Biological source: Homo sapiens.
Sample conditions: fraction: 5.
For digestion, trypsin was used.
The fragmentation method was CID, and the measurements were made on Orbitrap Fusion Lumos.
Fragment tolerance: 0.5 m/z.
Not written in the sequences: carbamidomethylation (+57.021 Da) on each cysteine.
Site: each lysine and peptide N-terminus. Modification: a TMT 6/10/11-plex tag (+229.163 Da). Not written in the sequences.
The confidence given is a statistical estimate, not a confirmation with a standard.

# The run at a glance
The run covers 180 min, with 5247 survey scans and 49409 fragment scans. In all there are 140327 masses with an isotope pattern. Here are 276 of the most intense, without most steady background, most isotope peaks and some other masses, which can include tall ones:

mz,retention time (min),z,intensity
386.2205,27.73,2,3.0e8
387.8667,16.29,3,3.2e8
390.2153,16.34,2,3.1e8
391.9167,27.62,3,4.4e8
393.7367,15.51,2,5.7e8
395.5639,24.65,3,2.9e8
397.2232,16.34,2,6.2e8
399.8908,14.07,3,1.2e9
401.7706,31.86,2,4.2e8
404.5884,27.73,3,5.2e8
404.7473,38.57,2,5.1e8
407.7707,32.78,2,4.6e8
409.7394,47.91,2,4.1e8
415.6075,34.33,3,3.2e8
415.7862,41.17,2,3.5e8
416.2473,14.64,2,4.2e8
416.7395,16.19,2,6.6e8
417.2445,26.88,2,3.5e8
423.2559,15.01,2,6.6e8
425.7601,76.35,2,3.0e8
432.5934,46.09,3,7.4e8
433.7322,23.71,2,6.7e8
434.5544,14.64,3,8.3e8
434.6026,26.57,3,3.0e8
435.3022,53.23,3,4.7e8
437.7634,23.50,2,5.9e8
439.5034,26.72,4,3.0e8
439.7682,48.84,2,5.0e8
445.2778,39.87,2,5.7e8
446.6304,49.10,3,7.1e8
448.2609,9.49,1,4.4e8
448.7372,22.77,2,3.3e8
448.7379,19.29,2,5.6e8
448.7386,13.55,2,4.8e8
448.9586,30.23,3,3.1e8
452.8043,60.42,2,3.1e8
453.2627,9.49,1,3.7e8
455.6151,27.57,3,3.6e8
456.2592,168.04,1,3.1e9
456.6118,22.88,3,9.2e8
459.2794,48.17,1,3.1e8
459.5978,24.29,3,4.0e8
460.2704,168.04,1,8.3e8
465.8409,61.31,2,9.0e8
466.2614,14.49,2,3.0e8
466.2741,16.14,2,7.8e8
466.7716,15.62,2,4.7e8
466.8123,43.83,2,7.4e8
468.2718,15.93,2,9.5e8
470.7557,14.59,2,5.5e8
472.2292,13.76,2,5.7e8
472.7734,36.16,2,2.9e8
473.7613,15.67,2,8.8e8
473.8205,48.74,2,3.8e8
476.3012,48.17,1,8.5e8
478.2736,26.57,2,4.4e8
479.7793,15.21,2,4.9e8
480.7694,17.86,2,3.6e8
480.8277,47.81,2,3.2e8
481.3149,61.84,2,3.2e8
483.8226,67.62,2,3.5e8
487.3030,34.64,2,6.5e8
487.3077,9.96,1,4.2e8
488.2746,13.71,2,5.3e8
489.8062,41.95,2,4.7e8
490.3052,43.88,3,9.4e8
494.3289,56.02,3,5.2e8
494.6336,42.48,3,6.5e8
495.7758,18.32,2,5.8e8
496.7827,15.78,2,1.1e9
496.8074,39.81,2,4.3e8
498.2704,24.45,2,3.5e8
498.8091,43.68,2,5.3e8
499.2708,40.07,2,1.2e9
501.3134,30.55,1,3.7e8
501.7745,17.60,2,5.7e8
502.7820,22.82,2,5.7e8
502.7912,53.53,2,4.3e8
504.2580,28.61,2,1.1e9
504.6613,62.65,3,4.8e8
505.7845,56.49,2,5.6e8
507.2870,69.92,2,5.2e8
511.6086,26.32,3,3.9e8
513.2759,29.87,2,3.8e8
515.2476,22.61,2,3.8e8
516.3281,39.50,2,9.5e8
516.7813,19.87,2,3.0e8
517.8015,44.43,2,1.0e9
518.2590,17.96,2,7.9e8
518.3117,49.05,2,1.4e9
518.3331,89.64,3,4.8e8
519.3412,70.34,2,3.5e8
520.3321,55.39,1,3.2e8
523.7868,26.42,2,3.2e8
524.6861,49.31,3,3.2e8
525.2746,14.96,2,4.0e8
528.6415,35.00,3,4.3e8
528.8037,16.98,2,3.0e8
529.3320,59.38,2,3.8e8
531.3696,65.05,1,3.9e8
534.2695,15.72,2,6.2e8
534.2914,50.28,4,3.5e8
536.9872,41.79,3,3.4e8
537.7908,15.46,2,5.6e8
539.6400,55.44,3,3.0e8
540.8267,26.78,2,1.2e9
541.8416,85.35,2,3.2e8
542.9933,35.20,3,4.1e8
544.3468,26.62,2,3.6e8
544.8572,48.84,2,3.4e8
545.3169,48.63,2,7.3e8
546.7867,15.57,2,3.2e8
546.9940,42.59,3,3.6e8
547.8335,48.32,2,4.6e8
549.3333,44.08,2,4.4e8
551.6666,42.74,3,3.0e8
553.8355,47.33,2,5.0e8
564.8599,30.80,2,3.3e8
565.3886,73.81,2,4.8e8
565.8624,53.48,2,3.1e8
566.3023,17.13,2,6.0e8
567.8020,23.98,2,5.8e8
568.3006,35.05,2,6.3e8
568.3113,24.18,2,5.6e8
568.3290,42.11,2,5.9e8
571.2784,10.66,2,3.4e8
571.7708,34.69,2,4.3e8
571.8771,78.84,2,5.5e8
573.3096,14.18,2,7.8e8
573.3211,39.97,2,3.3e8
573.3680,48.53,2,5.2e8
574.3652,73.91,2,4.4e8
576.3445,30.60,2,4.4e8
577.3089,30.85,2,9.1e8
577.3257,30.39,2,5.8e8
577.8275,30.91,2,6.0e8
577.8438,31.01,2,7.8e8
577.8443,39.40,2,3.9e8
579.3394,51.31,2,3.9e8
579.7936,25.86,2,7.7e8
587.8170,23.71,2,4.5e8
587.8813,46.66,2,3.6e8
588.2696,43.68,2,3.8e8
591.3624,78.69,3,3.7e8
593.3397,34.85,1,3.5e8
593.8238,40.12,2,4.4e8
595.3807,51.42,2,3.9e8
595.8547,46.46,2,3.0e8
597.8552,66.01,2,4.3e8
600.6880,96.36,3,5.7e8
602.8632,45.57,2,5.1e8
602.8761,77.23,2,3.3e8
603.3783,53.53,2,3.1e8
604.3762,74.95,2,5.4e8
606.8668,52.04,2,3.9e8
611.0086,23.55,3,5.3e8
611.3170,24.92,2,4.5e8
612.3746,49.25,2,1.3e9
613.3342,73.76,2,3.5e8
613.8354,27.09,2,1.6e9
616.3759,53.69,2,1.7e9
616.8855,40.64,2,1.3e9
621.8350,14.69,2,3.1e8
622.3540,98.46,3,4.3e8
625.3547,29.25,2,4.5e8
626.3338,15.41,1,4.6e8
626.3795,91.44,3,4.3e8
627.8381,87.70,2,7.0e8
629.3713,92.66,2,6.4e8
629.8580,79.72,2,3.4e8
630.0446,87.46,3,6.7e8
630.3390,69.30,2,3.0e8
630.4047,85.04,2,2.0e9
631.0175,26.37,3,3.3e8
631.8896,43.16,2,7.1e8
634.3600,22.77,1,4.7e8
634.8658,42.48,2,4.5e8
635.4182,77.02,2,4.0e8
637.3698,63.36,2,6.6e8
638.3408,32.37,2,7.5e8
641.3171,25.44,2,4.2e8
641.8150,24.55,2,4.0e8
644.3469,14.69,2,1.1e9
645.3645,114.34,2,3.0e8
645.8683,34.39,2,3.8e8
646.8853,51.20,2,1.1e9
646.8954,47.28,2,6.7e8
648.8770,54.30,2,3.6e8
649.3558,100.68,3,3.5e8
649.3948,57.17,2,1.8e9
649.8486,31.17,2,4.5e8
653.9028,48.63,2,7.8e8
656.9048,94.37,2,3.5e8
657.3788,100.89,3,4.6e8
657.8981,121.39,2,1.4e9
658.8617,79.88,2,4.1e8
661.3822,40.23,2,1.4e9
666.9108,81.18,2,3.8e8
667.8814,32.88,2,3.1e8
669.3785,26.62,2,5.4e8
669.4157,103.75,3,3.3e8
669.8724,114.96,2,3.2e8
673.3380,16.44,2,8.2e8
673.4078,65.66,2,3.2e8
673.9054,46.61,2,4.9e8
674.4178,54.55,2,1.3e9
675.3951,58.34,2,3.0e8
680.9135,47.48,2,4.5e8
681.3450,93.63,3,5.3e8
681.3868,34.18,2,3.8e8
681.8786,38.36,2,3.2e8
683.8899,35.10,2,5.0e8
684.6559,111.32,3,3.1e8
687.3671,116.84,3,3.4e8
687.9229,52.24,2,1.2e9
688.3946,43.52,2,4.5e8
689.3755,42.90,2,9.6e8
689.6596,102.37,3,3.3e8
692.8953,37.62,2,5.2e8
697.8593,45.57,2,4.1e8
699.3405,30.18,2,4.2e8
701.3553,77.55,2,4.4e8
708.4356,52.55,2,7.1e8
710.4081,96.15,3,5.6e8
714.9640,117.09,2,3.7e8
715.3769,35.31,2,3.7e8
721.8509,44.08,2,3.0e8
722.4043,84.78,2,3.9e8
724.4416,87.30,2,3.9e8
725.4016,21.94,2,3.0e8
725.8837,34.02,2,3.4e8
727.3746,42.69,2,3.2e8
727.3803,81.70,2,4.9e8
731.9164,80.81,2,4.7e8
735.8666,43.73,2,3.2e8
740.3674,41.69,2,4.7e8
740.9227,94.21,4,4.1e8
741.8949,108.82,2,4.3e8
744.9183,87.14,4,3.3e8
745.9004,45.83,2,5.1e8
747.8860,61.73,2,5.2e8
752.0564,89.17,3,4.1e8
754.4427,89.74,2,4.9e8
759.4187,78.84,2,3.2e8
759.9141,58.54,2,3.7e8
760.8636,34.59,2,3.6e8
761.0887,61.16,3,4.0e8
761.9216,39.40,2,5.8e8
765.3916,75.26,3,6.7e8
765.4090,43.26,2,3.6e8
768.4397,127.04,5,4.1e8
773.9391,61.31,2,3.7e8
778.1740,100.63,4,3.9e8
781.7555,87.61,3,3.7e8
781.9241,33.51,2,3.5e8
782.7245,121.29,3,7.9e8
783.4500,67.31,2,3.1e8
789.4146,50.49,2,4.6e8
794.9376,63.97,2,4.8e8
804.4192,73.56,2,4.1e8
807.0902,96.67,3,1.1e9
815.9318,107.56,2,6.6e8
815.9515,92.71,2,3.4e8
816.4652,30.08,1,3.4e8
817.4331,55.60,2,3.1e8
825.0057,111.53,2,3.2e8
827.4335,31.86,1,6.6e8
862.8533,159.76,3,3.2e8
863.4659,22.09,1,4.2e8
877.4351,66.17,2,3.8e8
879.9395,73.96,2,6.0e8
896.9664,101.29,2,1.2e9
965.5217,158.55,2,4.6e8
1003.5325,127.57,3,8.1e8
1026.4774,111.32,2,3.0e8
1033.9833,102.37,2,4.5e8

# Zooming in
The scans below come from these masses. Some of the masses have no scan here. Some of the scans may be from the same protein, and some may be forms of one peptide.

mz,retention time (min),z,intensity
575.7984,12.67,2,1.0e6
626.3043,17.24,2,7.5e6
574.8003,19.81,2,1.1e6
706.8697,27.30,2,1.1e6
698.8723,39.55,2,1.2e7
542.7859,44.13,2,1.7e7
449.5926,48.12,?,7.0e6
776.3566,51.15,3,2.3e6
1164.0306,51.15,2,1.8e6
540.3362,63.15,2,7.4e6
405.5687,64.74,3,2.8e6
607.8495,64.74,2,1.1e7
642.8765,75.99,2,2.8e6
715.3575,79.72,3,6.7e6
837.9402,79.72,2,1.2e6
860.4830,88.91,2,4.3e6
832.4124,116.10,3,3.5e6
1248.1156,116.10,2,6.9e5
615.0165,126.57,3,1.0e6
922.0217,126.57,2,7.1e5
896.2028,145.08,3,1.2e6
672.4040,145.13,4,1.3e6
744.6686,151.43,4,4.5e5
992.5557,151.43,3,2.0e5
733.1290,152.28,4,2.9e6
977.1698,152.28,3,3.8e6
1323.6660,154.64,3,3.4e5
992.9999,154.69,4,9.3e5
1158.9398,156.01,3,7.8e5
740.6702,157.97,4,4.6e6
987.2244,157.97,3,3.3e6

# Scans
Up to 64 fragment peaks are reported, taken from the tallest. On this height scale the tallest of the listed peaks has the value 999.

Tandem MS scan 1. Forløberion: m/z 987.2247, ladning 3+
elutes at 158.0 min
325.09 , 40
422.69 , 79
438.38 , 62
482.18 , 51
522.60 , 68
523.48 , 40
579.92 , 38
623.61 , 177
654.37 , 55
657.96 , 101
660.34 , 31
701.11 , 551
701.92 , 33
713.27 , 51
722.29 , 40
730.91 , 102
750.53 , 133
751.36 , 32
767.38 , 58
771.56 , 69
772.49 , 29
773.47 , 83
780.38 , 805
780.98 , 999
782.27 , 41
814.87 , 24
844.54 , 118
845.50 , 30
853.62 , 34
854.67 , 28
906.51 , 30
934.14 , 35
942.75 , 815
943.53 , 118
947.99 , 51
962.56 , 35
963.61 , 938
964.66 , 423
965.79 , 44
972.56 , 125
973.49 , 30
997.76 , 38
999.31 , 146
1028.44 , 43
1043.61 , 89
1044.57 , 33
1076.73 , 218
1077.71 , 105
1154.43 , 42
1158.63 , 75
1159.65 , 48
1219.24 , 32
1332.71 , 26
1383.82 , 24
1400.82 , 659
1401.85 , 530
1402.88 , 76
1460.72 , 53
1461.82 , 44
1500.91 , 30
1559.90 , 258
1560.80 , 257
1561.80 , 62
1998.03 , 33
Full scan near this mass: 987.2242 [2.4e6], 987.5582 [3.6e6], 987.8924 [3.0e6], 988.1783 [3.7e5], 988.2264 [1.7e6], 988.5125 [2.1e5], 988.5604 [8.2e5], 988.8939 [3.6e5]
Explained peaks:
654.37	y3 +MFK
767.38	y4 +L
963.61	y6 +PV
1076.73	y7 +I
1400.82	y10 +PNL
701.11	y10^2+
750.53	y11^2+ +V
660.34	b4
773.47	b5 +L
844.54	b6 +A
972.56	b7 +Q
1043.61	b8 +A
1158.63	b9 +D
623.61	b10^2+ +S
1332.71	b11 +S
1460.72	b12 +Q
730.91	b12^2+
1559.90	b13 +V
780.38	b13^2+
942.75	b16^2+ +PNL
999.31	b17^2+ +I
1219.24	b21^2+
1383.82	y10-NH3
657.96	b11-H2O^2+
771.56	b13-H2O^2+
845.50	b6 13C
964.66	y6 13C
973.49	b7 13C
1044.57	b8 13C
1077.71	y7 13C
1159.65	b9 13C
1401.85	y10 13C
1461.82	b12 13C
1560.80	b13 13C
Sequence: VTTELAQADSSQVPNLIPVLMFK 0.99
Protein: Focadhesin (FOCAD, Q5VW36)

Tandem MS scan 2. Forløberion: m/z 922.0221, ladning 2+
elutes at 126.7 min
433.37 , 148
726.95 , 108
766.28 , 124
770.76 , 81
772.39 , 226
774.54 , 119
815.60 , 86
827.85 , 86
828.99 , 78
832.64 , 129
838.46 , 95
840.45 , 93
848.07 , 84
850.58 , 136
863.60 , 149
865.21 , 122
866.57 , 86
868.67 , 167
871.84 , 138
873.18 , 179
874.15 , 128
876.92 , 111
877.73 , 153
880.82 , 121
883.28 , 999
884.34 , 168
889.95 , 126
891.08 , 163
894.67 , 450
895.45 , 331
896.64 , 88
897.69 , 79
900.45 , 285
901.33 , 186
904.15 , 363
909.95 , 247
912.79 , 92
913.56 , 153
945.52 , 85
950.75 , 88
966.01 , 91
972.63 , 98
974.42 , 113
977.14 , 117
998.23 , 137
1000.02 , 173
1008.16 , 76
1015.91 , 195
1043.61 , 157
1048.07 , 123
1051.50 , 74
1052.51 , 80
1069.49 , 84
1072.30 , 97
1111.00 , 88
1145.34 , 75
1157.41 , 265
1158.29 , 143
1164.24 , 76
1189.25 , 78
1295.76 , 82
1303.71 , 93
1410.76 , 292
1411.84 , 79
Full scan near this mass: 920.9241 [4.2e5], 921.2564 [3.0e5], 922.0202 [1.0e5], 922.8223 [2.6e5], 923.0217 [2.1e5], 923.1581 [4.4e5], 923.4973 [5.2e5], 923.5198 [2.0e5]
Explained peaks:
433.37	y2 +GK
774.54	y5 +LLD
1303.71	y11
1069.49	b8
1295.76	b10 +LL
1410.76	b11 +D
1051.50	b8-H2O
1052.51	b8-NH3
1411.84	b11 13C
Sequence: FYGNSLSALLDGK 0.90
Protein: Oxysterol-binding protein-related protein 5 (OSBPL5, Q9H0X9)

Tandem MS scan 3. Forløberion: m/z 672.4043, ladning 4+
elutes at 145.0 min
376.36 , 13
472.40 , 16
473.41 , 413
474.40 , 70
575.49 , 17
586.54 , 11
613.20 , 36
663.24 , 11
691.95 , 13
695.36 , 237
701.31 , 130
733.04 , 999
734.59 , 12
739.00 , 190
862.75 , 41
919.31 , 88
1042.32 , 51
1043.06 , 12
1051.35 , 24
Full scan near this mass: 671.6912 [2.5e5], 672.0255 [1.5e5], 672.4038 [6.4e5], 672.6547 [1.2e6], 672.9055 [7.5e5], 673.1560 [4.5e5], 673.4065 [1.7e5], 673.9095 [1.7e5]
Explained peaks:
376.36	y1 +K
473.41	y2 +P
862.75	b13^2+
919.31	b14^2+ +L
1051.35	b16^2+ +YT
1042.32	b16-H2O^2+
474.40	y2 13C
Sequence: LGRPLEPILYNDILYTLPK 0.90
Protein: Focadhesin (FOCAD, Q5VW36)

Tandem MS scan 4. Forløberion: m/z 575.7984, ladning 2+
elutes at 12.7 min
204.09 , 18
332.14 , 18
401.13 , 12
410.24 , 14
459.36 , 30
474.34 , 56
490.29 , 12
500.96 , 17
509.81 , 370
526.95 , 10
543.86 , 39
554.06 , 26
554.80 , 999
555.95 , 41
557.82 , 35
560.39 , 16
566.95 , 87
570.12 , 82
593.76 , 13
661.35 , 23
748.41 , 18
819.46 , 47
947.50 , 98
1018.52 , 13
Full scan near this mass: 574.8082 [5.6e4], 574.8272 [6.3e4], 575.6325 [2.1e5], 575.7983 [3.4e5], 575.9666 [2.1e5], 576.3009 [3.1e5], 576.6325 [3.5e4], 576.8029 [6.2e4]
Explained peaks:
204.09	y2 +AN
332.14	y3 +Q
661.35	b5
748.41	b6 +S
819.46	b7 +A
947.50	b8 +Q
1018.52	b9 +A
566.95	precursor-H2O^2+
Sequence: GTTATSAQAN 0.90
Protein: Transcriptional repressor p66-alpha (GATAD2A, Q86YP4)

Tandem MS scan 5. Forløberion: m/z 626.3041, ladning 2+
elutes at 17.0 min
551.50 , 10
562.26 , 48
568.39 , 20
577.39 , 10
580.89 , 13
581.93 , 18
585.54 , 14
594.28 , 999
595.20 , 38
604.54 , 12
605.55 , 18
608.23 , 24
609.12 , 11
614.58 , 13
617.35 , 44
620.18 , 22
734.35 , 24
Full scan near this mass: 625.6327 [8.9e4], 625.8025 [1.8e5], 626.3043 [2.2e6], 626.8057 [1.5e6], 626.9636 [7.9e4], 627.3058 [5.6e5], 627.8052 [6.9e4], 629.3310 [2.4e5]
Explained peaks:
620.18	b3 +CTE
734.35	b4 +N
617.35	precursor-H2O^2+
Sequence: CTENPM[Oxidation]VR 0.90
Protein: Deoxyhypusine hydroxylase (DOHH, Q9BU89)

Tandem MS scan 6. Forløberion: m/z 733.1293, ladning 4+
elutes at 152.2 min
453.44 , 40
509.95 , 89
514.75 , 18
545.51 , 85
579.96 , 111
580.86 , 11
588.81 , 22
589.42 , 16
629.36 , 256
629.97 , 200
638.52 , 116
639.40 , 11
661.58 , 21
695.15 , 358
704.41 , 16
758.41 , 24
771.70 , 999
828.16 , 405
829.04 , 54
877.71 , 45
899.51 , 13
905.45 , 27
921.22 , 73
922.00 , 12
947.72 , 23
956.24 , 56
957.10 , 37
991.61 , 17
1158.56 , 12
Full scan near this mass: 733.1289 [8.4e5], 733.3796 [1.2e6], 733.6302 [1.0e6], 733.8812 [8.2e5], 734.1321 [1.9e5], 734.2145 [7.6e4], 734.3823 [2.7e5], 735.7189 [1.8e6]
Explained peaks:
771.70	y13^2+
828.16	y14^2+ +L
877.71	y15^2+ +V
921.22	y16^2+ +S
758.41	b5
905.45	b6 +F
453.44	b6^2+
509.95	b7^2+ +L
545.51	b8^2+ +A
588.81	b9^2+ +S
695.15	b11^2+ +VL
947.72	y17-H2O^2+
Sequence: DADVQFLASVLPPDTDPAFFEHLR 0.90
Protein: Nicotinate phosphoribosyltransferase (NAPRT, Q6XQN6)

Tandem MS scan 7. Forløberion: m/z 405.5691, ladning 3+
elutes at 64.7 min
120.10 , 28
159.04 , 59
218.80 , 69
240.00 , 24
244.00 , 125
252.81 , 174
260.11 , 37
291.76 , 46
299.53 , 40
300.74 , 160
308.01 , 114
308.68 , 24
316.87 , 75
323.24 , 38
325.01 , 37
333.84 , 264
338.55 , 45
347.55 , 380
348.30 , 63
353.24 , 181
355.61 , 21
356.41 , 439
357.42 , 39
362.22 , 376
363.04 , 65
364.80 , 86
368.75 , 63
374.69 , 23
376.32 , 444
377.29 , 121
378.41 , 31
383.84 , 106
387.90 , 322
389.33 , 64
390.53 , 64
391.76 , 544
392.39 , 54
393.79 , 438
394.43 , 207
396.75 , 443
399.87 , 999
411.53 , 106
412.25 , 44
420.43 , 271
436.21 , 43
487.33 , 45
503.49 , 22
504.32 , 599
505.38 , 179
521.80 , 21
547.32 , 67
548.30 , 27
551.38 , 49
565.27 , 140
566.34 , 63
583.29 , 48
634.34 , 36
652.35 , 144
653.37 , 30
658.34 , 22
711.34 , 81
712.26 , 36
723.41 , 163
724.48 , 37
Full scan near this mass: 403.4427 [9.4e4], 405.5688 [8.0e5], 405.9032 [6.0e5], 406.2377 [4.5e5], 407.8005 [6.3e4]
Explained peaks:
376.32	y1 +K
504.32	y2 +Q
252.81	y2^2+
436.21	y5^2+ +FGY
711.34	b5
356.41	b5^2+
420.43	b6^2+ +Q
399.87	precursor-H2O^3+
120.10	Imm-F
377.29	y1 13C
505.38	y2 13C
712.26	b5 13C
Sequence: GGFGYQK 0.95
Protein: ATP-dependent RNA helicase DDX18 (DDX18, Q9NVP1)

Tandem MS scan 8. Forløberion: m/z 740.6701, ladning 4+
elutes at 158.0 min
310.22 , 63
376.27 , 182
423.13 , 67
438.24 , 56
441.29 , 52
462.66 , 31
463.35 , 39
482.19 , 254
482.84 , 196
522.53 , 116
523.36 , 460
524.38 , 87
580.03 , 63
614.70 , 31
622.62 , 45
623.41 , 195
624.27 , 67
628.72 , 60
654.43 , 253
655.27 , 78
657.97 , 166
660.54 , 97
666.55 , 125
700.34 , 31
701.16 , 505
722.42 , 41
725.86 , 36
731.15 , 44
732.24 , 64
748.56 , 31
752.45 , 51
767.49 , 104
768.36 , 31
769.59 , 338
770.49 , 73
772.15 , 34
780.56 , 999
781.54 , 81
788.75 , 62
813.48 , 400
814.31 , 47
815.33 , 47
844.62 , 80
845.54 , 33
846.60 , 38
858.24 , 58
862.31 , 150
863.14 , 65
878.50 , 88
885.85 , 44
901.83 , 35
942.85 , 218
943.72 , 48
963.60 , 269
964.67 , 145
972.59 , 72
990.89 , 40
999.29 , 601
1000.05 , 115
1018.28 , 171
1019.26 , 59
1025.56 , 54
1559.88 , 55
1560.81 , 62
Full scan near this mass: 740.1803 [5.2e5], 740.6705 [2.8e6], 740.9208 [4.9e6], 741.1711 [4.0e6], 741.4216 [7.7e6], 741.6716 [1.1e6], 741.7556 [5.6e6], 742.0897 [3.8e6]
Same neutral mass as scan 1, in a different charge state and at about the same time. The peaks in common include scan 1's b13, b13^2+, b16^2+, b17^2+, y3, y4, y6 and y10^2+.
Explained peaks:
376.27	y1 +K
523.36	y2 +F
654.43	y3 +M
767.49	y4 +L
963.60	y6 +PV
482.19	y6^2+
701.16	y10^2+
858.24	y13^2+ +SQV
901.83	y14^2+ +S
660.54	b4
844.62	b6 +LA
972.59	b7 +Q
522.53	b8^2+ +A
623.41	b10^2+ +DS
1559.88	b13 +SQV
780.56	b13^2+
942.85	b16^2+ +PNL
999.29	b17^2+ +I
1025.56	b8-H2O
657.97	b11-H2O^2+
524.38	y2 13C
655.27	y3 13C
768.36	y4 13C
845.54	b6 13C
964.67	y6 13C
1560.81	b13 13C
Sequence: VTTELAQADSSQVPNLIPVLMFK 0.99
Protein: Focadhesin (FOCAD, Q5VW36)

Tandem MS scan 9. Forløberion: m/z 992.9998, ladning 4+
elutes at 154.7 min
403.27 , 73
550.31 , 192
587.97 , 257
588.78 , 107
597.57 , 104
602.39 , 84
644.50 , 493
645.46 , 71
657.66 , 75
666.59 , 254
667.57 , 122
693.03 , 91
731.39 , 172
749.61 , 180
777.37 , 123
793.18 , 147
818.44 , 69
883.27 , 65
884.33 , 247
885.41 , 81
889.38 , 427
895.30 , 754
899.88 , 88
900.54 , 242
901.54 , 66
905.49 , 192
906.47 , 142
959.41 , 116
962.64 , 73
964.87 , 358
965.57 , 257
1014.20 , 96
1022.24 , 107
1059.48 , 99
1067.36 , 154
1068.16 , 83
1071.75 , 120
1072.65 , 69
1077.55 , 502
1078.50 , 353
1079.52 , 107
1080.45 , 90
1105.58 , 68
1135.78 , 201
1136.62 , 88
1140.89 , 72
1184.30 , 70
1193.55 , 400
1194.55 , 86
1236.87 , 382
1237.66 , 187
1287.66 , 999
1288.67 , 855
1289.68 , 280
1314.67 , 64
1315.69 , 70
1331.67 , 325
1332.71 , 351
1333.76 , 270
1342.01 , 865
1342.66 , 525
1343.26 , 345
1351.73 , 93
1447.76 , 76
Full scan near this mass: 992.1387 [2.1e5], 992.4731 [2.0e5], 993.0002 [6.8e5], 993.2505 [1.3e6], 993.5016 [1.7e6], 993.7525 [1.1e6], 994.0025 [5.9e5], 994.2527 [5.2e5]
Explained peaks:
403.27	y3 +NNR
550.31	y4 +F
777.37	y6 +NL
1105.58	y9 +SLQ
1331.67	y11 +PE
666.59	y11^2+
964.87	y17^2+
1014.20	y18^2+ +V
1071.75	y19^2+ +D
1135.78	y20^2+ +Q
1193.55	y21^2+ +D
1236.87	y22^2+ +S
1342.01	y24^2+ +PL
602.39	b3 +QML
731.39	b4 +E
818.44	b5 +S
962.64	b7 +SG
1077.55	b8 +D
587.97	b9^2+ +P
1287.66	b10 +L
644.50	b10^2+
749.61	b12^2+ +PL
1314.67	y11-NH3
1059.48	b8-H2O
693.03	b11^2+ or y12-H2O^2+
905.49	y7 or b6
1078.50	b8 13C
1288.67	b10 13C
Sequence: QMLESSGDPLPLSDQDVEPVLSAPESLQNLFNNR 0.99
Protein: Protein virilizer homolog (VIRMA, Q69YN4)

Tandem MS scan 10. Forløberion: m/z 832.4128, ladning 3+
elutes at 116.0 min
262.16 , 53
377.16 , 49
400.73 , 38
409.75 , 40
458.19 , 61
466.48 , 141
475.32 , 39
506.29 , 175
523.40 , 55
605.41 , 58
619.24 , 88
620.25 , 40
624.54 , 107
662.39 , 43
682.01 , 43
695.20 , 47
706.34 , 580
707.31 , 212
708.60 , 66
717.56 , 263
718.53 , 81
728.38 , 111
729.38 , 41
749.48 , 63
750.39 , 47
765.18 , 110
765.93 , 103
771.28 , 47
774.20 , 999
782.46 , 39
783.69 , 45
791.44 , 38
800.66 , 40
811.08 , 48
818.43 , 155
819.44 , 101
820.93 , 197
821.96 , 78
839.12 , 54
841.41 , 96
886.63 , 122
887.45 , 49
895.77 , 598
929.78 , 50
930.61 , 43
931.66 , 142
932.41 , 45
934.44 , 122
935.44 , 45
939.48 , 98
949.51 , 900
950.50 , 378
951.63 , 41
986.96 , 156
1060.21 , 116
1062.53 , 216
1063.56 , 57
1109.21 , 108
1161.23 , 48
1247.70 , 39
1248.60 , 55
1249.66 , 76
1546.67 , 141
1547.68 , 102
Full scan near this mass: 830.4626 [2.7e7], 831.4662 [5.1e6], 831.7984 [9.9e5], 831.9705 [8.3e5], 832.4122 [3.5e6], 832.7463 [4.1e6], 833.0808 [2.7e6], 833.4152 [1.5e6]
Explained peaks:
262.16	y2 +SR
377.16	y3 +D
506.29	y4 +E
619.24	y5 +L
706.34	y6 +S
819.44	y7 +I
934.44	y8 +D
1062.53	y9 +Q
1248.60	y10 +W
682.01	y11^2+ +N
1546.67	y13 +PS
774.20	y13^2+
458.19	b2 +EV
605.41	b3 +F
662.39	b4 +G
749.48	b5 +S
949.51	b7 +SL
1247.70	b10 +PSN
624.54	b10^2+
717.56	b11^2+ +W
839.12	b13^2+ +QD
895.77	b14^2+ +I
1161.23	b19^2+
818.43	b6-H2O
886.63	b14-H2O^2+
986.96	b16-H2O^2+ or b16-NH3^2+
1060.21	b17^2+ or y19-H2O^2+
620.25	y5 13C
707.31	y6 13C
935.44	y8 13C
950.50	b7 13C
1063.56	y9 13C
1547.68	y13 13C
Sequence: EVFGSSLPSNWQDISLEDSR 0.99
Protein: Large ribosomal subunit protein mL50 (MRPL50, Q8N5N7)

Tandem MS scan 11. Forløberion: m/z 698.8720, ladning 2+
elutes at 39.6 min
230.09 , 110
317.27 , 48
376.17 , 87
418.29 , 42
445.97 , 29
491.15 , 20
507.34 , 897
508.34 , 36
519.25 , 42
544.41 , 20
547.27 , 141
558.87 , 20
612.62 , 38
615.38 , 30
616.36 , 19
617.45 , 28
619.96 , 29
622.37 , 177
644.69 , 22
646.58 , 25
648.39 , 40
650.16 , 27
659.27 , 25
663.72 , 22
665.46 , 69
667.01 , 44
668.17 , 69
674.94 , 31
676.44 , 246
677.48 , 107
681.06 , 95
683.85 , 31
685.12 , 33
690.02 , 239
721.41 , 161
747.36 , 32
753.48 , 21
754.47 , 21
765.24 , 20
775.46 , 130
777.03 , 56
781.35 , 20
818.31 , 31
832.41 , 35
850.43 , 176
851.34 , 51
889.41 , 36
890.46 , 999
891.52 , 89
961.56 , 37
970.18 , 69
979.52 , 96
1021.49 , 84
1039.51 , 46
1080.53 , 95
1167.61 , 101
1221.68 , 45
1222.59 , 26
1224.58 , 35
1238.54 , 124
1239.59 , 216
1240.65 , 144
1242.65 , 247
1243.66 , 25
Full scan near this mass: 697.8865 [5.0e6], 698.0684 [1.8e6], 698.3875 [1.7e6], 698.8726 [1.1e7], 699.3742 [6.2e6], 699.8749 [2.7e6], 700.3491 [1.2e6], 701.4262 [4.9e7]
Explained peaks:
376.17	y1 +K
507.34	y2 +M
622.37	y3 +D
721.41	y4 +V
850.43	y5 +E
979.52	y6 +E
1080.53	y7 +T
317.27	b1 +S
418.29	b2 +T
547.27	b3 +E
676.44	b4 +E
775.46	b5 +V
890.46	b6 +D
1021.49	b7 +M
832.41	y5-H2O
961.56	y6-H2O
519.25	a3
648.39	a4
690.02	precursor-H2O^2+
508.34	y2 13C
677.48	b4 13C
851.34	y5 13C
891.52	b6 13C
Sequence: STEEVDMK 0.99
Protein: Ubiquitin carboxyl-terminal hydrolase 16 (USP16, Q9Y5T5)

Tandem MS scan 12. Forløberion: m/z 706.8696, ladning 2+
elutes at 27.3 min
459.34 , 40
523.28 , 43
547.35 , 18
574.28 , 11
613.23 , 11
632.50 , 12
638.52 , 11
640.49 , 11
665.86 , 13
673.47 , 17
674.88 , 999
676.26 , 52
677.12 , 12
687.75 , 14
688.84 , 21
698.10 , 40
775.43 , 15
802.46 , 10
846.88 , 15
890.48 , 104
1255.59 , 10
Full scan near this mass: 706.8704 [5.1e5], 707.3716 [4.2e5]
Relative to scan 11, this peptide measures about 16.00 Da heavier. The peaks in common include scan 11's b3, b4, b5 and b6. Moved by the same mass: scan 11's y2 to 523.28.
Explained peaks:
523.28	y2 +M[Oxidation]K
547.35	b3 +STE
676.26	b4 +E
775.43	b5 +V
890.48	b6 +D
698.10	precursor-H2O^2+
677.12	b4 13C
Sequence: STEEVDM[Oxidation]K 0.90
Protein: Ubiquitin carboxyl-terminal hydrolase 16 (USP16, Q9Y5T5)

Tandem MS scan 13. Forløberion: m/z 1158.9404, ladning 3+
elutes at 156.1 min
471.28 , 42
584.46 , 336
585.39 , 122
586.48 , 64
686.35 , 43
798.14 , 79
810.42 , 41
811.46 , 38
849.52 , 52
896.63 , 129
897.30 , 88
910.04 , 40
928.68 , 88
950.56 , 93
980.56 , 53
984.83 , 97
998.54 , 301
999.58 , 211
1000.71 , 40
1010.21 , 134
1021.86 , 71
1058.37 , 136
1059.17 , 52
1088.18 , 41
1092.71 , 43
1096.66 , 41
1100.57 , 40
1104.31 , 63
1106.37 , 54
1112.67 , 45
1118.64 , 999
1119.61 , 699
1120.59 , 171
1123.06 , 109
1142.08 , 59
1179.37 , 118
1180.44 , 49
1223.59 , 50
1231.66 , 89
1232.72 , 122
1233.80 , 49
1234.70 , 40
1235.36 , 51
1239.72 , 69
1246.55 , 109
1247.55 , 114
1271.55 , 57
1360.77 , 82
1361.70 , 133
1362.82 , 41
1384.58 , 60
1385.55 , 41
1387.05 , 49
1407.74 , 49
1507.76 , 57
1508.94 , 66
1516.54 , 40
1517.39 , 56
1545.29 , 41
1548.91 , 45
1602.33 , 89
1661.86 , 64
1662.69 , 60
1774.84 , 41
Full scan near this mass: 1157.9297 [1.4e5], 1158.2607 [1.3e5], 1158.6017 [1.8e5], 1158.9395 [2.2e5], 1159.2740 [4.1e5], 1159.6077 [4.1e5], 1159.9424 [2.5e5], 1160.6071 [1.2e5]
Explained peaks:
686.35	y6
849.52	y7 +Y
950.56	y8 +T
1118.64	y10 +PA
1231.66	y11 +L
1360.77	y12 +E
1507.76	y13 +F
471.28	b2 +QL
584.46	b3 +L
810.42	b5 +PE
897.30	b6 +S
998.54	b7 +T
1223.59	b10 +PAG
984.83	b16^2+
1058.37	b17^2+ +F
1179.37	b19^2+ +EL
1516.54	b25^2+
1100.57	y10-H2O
980.56	b7-H2O
585.39	b3 13C
999.58	b7 13C
1119.61	y10 13C
1508.94	y13 13C
Sequence: QLLPESTPAGNQEMELFELPATYEIGIVR 0.99
Protein: Polyamine-transporting ATPase 13A3 (ATP13A3, Q9H7F0)

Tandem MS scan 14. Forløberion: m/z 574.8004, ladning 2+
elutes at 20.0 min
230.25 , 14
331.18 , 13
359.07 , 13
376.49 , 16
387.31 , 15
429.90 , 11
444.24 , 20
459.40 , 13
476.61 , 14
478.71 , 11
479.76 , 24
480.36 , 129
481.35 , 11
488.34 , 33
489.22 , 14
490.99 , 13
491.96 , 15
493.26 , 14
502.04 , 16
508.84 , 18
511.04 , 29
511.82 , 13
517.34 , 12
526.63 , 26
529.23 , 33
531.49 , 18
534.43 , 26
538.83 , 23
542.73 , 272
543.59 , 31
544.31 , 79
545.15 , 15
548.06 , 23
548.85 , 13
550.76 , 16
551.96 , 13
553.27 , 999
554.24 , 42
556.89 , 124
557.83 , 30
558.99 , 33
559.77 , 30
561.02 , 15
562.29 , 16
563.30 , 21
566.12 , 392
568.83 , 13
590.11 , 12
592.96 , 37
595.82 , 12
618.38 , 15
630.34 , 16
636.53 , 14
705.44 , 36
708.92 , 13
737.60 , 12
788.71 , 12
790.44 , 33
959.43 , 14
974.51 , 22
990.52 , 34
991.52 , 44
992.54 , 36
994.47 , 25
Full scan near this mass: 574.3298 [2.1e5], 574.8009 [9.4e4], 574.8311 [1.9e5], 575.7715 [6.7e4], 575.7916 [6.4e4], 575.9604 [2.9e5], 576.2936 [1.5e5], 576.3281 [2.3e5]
Explained peaks:
790.44	y7
705.44	b4
974.51	b7 +PTA
566.12	precursor-H2O^2+
Sequence: ECVSPTAR 0.90
Protein: Oxysterol-binding protein-related protein 5 (OSBPL5, Q9H0X9)

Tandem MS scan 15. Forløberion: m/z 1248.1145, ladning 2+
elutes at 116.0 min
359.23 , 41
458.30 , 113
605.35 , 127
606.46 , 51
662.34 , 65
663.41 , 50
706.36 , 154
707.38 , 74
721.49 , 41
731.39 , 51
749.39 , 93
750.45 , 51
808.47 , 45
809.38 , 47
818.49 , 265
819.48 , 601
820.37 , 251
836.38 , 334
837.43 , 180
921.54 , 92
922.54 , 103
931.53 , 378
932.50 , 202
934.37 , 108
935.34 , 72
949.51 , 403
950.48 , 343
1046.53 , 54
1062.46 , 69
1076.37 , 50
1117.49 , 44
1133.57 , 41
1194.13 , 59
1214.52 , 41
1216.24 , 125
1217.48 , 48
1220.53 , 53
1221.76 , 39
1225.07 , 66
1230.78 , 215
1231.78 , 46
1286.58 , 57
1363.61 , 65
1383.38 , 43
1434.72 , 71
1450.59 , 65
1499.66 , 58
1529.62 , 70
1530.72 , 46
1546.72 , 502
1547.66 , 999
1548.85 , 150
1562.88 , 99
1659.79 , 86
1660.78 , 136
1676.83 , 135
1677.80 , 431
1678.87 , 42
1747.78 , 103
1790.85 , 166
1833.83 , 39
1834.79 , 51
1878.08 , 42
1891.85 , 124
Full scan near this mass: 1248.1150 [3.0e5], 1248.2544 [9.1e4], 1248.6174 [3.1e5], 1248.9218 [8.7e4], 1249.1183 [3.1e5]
Same neutral mass as scan 10, in a different charge state and at about the same time. Shared peaks include that scan's b4, b5, b7, y6, y7, y8, y9 and y13.
Explained peaks:
706.36	y6
819.48	y7 +I
934.37	y8 +D
1062.46	y9 +Q
1546.72	y13
1659.79	y14 +L
1833.83	y16 +SS
359.23	b1 +E
458.30	b2 +V
605.35	b3 +F
662.34	b4 +G
749.39	b5 +S
836.38	b6 +S
949.51	b7 +L
1046.53	b8 +P
1133.57	b9 +S
1676.83	b13
1529.62	y13-NH3
731.39	b5-H2O
818.49	b6-H2O
931.53	b7-H2O
721.49	a5
808.47	a6
921.54	a7
606.46	b3 13C
707.38	y6 13C
750.45	b5 13C
820.37	y7 13C
837.43	b6 13C
932.50	b7-H2O 13C
935.34	y8 13C
1530.72	y13-NH3 13C
1834.79	y16 13C
Sequence: EVFGSSLPSNWQDISLEDSR 0.99
Protein: Large ribosomal subunit protein mL50 (MRPL50, Q8N5N7)

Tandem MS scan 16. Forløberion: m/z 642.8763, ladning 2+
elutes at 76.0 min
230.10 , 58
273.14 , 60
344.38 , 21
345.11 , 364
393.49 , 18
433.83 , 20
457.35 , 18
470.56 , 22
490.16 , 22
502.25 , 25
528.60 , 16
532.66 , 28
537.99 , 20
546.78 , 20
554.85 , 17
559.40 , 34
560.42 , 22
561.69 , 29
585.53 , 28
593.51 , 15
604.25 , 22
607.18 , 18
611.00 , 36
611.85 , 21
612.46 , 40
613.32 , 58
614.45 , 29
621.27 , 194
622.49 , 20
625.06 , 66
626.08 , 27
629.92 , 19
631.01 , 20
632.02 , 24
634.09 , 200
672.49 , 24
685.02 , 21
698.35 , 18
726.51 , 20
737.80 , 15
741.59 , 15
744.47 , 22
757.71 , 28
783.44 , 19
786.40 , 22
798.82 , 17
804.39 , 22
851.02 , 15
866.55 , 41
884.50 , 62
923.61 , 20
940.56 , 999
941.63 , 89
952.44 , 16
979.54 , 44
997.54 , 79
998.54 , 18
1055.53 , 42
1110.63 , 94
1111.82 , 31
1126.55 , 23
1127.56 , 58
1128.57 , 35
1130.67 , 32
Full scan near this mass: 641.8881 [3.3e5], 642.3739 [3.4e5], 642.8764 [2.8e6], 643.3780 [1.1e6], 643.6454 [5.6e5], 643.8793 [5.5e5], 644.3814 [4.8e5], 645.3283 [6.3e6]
Explained peaks:
502.25	y4
559.40	y5 +G
672.49	y6 +L
786.40	y7 +N
940.56	y9 +PG
345.11	b1 +D
613.32	b4 +PGN
783.44	b6 +LG
884.50	b7 +T
997.54	b8 +I
1110.63	b9 +L
866.55	b7-H2O
979.54	b8-H2O
634.09	precursor-H2O^2+
614.45	b4 13C
941.63	y9 13C
998.54	b8 13C
1111.82	b9 13C
Sequence: DPGNLGTILR 0.99
Protein: rRNA methyltransferase 3, mitochondrial (MRM3, Q9HC36)

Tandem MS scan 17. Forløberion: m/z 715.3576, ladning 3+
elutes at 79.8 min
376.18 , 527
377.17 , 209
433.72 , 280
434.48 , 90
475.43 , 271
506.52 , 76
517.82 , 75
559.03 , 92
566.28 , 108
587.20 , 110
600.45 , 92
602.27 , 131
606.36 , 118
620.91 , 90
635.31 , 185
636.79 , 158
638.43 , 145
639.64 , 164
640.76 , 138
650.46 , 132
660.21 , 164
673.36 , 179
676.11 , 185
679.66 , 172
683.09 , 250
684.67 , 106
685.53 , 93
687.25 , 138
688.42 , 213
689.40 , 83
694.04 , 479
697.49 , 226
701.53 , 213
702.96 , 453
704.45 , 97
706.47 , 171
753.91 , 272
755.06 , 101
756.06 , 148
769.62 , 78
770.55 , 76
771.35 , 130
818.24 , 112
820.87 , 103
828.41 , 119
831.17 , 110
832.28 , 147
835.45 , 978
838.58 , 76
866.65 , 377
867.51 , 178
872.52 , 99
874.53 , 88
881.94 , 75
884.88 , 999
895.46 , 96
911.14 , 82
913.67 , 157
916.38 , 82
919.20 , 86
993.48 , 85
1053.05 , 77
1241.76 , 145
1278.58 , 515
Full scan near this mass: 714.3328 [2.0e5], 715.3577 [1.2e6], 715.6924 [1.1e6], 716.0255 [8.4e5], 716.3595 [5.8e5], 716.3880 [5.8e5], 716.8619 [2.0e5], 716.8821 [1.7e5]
Explained peaks: nothing assigned
Sequence: no reliable match

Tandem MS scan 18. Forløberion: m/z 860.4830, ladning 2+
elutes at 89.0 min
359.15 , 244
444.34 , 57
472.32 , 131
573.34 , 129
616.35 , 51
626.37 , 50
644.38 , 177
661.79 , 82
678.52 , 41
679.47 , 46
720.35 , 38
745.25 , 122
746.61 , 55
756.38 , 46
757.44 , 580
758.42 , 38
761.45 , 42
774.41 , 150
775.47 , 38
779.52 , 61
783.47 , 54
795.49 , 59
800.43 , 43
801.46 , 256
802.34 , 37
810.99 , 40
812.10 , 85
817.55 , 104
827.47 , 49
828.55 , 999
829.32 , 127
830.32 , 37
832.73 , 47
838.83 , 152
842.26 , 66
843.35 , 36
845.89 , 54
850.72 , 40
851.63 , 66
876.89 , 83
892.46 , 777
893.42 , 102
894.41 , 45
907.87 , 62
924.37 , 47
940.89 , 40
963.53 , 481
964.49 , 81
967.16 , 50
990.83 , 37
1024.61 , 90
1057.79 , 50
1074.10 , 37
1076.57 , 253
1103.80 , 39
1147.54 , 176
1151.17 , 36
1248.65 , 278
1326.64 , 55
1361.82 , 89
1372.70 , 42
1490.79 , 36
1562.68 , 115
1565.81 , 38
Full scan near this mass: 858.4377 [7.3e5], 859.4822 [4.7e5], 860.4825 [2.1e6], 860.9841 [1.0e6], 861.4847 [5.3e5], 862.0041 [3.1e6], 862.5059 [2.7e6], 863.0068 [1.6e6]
Explained peaks: nothing assigned
Sequence: no reliable match

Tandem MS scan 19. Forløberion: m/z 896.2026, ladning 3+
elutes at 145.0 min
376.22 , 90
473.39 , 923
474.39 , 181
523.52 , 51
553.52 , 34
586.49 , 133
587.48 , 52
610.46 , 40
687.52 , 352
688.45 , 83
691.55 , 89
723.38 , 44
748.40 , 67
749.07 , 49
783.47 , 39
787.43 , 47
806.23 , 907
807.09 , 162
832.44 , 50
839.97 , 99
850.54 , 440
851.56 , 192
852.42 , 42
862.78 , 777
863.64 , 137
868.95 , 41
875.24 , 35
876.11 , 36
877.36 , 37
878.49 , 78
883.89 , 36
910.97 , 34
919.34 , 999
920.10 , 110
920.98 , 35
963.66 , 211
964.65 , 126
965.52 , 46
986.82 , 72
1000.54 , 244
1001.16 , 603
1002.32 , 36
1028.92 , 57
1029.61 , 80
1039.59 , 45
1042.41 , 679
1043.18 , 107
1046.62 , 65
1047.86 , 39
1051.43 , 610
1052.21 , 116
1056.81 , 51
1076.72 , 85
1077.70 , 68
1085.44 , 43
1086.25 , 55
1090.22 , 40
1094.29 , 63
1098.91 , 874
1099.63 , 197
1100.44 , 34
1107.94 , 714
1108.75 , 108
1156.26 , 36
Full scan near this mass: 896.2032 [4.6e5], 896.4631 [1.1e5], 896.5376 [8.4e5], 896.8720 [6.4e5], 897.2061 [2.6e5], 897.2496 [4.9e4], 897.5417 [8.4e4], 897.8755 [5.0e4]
Same neutral mass as scan 3, in a different charge state and at about the same time. Shared peaks include scan 3's b13^2+, b14^2+, b16^2+, y1 and y2.
Explained peaks:
376.22	y1 +K
473.39	y2 +P
586.49	y3 +L
687.52	y4 +T
850.54	y5 +Y
963.66	y6 +L
1076.72	y7 +I
553.52	b8^2+
691.55	b10^2+ +LY
806.23	b12^2+ +ND
862.78	b13^2+ +I
919.34	b14^2+ +L
1000.54	b15^2+ +Y
1051.43	b16^2+ +T
1107.94	b17^2+ +L
1156.26	b18^2+ +P
1098.91	b17-H2O^2+
474.39	y2 13C
587.48	y3 13C
688.45	y4 13C
851.56	y5 13C
964.65	y6 13C
Sequence: LGRPLEPILYNDILYTLPK 0.99
Protein: Focadhesin (FOCAD, Q5VW36)

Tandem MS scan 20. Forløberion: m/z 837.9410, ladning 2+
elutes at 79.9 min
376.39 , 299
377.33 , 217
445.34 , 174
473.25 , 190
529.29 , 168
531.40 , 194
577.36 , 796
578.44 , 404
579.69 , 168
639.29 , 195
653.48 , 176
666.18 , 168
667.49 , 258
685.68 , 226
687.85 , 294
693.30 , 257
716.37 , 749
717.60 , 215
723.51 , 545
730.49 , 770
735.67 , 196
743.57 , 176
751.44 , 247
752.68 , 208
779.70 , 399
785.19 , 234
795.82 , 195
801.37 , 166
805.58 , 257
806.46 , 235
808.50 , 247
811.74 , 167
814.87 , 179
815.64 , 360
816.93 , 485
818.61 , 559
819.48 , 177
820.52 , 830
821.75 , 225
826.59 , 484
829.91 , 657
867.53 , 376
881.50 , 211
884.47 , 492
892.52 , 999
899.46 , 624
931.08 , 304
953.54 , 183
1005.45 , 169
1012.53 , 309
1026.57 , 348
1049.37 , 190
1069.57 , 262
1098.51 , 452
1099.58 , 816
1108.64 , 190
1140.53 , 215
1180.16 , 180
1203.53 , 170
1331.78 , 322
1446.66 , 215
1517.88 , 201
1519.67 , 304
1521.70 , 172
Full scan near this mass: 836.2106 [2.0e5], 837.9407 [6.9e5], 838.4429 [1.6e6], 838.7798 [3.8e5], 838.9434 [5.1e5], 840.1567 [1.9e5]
Explained peaks:
376.39	y1 +K
577.36	y3 +NS
666.18	y10^2+
473.25	b3 +DGA
723.51	b5 +YS
1098.51	b8 +LFD
808.50	a6
445.34	a3 or y2-H2O
829.91	precursor-NH3^2+
578.44	y3 13C
Sequence: DGAYSLFDNSK 0.90
Protein: Mediator of RNA polymerase II transcription subunit 14 (MED14, O60244)

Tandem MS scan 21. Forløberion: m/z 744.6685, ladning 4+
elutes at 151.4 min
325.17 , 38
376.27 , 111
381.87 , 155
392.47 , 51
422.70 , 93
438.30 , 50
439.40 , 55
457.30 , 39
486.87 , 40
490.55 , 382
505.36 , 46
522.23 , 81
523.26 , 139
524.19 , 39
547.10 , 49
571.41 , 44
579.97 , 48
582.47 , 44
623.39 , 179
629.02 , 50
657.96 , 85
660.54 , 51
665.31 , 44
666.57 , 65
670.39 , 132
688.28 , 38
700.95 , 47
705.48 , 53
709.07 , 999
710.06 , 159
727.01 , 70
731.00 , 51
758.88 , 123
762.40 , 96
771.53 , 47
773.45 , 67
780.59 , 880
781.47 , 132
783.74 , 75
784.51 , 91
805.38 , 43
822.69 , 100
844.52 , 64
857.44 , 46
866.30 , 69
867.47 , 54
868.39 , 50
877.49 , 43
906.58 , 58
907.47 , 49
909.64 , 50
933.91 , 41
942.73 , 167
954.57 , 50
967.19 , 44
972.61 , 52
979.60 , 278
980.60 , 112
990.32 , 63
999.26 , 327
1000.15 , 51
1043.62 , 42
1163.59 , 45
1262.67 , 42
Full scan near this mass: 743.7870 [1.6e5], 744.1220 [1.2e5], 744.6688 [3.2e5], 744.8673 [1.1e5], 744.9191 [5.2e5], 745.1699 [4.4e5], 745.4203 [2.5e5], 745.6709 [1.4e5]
Relative to scan 1, the neutral mass is about 15.99 Da heavier. Recurring here: scan 1's b6, b7, b8, b10^2+, b12^2+, b13^2+, b16^2+ and b17^2+. Moved by the same mass, divided by the ion's charge: scan 1's y3 to 670.39, y6 to 979.60, y10^2+ to 709.07, y11^2+ to 758.88.
Explained peaks:
376.27	y1 +K
523.26	y2 +F
670.39	y3 +M[Oxidation]
979.60	y6 +PVL
490.55	y6^2+
709.07	y10^2+
758.88	y11^2+ +V
822.69	y12^2+ +Q
909.64	y14^2+ +SS
967.19	y15^2+ +D
773.45	b5
844.52	b6 +A
422.70	b6^2+
972.61	b7 +Q
1043.62	b8 +A
522.23	b8^2+
623.39	b10^2+ +DS
731.00	b12^2+ +SQ
780.59	b13^2+ +V
942.73	b16^2+ +PNL
999.26	b17^2+ +I
505.36	y2-H2O
954.57	b7-H2O
657.96	b11-H2O^2+
524.19	y2 13C
980.60	y6 13C
Sequence: VTTELAQADSSQVPNLIPVLM[Oxidation]FK 0.99
Protein: Focadhesin (FOCAD, Q5VW36)

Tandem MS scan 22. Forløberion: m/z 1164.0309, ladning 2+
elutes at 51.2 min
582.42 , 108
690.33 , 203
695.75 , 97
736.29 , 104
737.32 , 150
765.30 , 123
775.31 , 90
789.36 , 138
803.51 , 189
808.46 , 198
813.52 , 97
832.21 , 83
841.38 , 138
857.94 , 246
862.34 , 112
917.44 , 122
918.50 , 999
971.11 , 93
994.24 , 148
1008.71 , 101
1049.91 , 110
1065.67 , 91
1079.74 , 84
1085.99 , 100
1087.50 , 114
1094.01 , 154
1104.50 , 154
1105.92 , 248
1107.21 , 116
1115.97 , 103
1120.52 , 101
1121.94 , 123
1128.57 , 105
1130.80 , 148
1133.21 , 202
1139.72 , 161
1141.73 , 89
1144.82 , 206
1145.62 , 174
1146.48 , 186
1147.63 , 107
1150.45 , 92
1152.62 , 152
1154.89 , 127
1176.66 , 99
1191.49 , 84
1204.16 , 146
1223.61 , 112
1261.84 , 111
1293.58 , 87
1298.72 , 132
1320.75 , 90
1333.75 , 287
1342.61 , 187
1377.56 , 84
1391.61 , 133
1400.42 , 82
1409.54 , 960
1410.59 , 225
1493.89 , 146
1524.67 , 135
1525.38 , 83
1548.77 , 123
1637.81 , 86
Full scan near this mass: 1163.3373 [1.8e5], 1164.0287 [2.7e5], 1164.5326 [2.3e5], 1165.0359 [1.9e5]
Explained peaks:
808.46	y8
994.24	y9 +W
1223.61	y12 +SAA
1409.54	y14 +GE
1524.67	y15 +D
1637.81	y16 +L
690.33	b5
803.51	b6 +L
918.50	b7 +D
1104.50	b9 +GE
1191.49	b10 +S
1333.75	b12 +AA
1391.61	y14-H2O
1087.50	b9-NH3
1154.89	precursor-H2O^2+
1410.59	y14 13C
Sequence: SQSGTLDGESAAWSASGEDSR 0.90
Protein: Tuberin (TSC2, P49815)

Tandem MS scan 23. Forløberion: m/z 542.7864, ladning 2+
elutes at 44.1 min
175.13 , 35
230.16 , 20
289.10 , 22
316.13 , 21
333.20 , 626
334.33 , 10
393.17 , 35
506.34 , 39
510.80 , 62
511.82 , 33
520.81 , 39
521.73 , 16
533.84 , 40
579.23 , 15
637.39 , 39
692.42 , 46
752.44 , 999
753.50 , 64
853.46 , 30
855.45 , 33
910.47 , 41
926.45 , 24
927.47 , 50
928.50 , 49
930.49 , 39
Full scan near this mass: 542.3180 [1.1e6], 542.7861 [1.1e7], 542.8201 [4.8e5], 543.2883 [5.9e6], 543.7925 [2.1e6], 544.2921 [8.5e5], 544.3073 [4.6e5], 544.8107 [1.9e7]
Explained peaks:
175.13	y1 +R
333.20	y3 +TG
579.23	y5 +MD
692.42	y6 +L
393.17	b1 +Y
506.34	b2 +L
637.39	b3 +M
752.44	b4 +D
853.46	b5 +T
910.47	b6 +G
316.13	y3-NH3
533.84	precursor-H2O^2+
753.50	b4 13C
Sequence: YLMDTGR 0.99
Protein: EH domain-binding protein 1 (EHBP1, Q8NDI1)

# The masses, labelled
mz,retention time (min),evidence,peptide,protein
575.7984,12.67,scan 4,GTTATSAQAN,GATAD2A
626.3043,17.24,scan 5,CTENPM[Oxidation]VR,DOHH
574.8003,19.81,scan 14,ECVSPTAR,OSBPL5
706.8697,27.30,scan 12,STEEVDM[Oxidation]K,USP16
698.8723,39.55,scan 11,STEEVDMK,USP16
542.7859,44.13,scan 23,YLMDTGR,EHBP1
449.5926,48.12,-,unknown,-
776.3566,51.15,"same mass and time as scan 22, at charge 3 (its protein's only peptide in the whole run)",SQSGTLDGESAAWSASGEDSR,TSC2 (rests on one peptide)
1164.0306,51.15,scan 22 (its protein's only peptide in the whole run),SQSGTLDGESAAWSASGEDSR,TSC2 (rests on one peptide)
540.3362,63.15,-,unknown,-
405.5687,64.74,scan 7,GGFGYQK,DDX18
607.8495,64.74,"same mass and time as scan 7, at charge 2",GGFGYQK,DDX18
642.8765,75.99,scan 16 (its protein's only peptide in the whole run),DPGNLGTILR,MRM3 (rests on one peptide)
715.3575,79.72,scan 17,unknown,-
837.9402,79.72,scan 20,DGAYSLFDNSK,MED14
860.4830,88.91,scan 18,unknown,-
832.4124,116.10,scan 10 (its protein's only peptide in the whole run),EVFGSSLPSNWQDISLEDSR,MRPL50 (rests on one peptide)
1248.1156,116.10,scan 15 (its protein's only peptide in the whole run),EVFGSSLPSNWQDISLEDSR,MRPL50 (rests on one peptide)
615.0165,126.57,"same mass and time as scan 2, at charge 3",FYGNSLSALLDGK,OSBPL5
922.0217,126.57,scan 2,FYGNSLSALLDGK,OSBPL5
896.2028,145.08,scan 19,LGRPLEPILYNDILYTLPK,FOCAD
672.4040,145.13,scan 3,LGRPLEPILYNDILYTLPK,FOCAD
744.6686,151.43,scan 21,VTTELAQADSSQVPNLIPVLM[Oxidation]FK,FOCAD
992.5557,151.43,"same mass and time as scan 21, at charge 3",VTTELAQADSSQVPNLIPVLM[Oxidation]FK,FOCAD
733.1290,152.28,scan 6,DADVQFLASVLPPDTDPAFFEHLR,NAPRT
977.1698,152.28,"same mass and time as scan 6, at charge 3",DADVQFLASVLPPDTDPAFFEHLR,NAPRT
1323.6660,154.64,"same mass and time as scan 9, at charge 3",QMLESSGDPLPLSDQDVEPVLSAPESLQNLFNNR,VIRMA
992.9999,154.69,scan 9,QMLESSGDPLPLSDQDVEPVLSAPESLQNLFNNR,VIRMA
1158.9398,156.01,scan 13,QLLPESTPAGNQEMELFELPATYEIGIVR,ATP13A3
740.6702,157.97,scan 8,VTTELAQADSSQVPNLIPVLMFK,FOCAD
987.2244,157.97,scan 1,VTTELAQADSSQVPNLIPVLMFK,FOCAD

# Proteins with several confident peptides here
- Scans 1, 3, 8, 19 and 21: 2 peptides of Focadhesin (FOCAD, Q5VW36). These scans cover residues 474-515 of its 1801 residues.
- Scans 2 and 14: 2 peptides of Oxysterol-binding protein-related protein 5 (OSBPL5, Q9H0X9). These scans cover residues 85-92 and 506-518 of its 879 residues.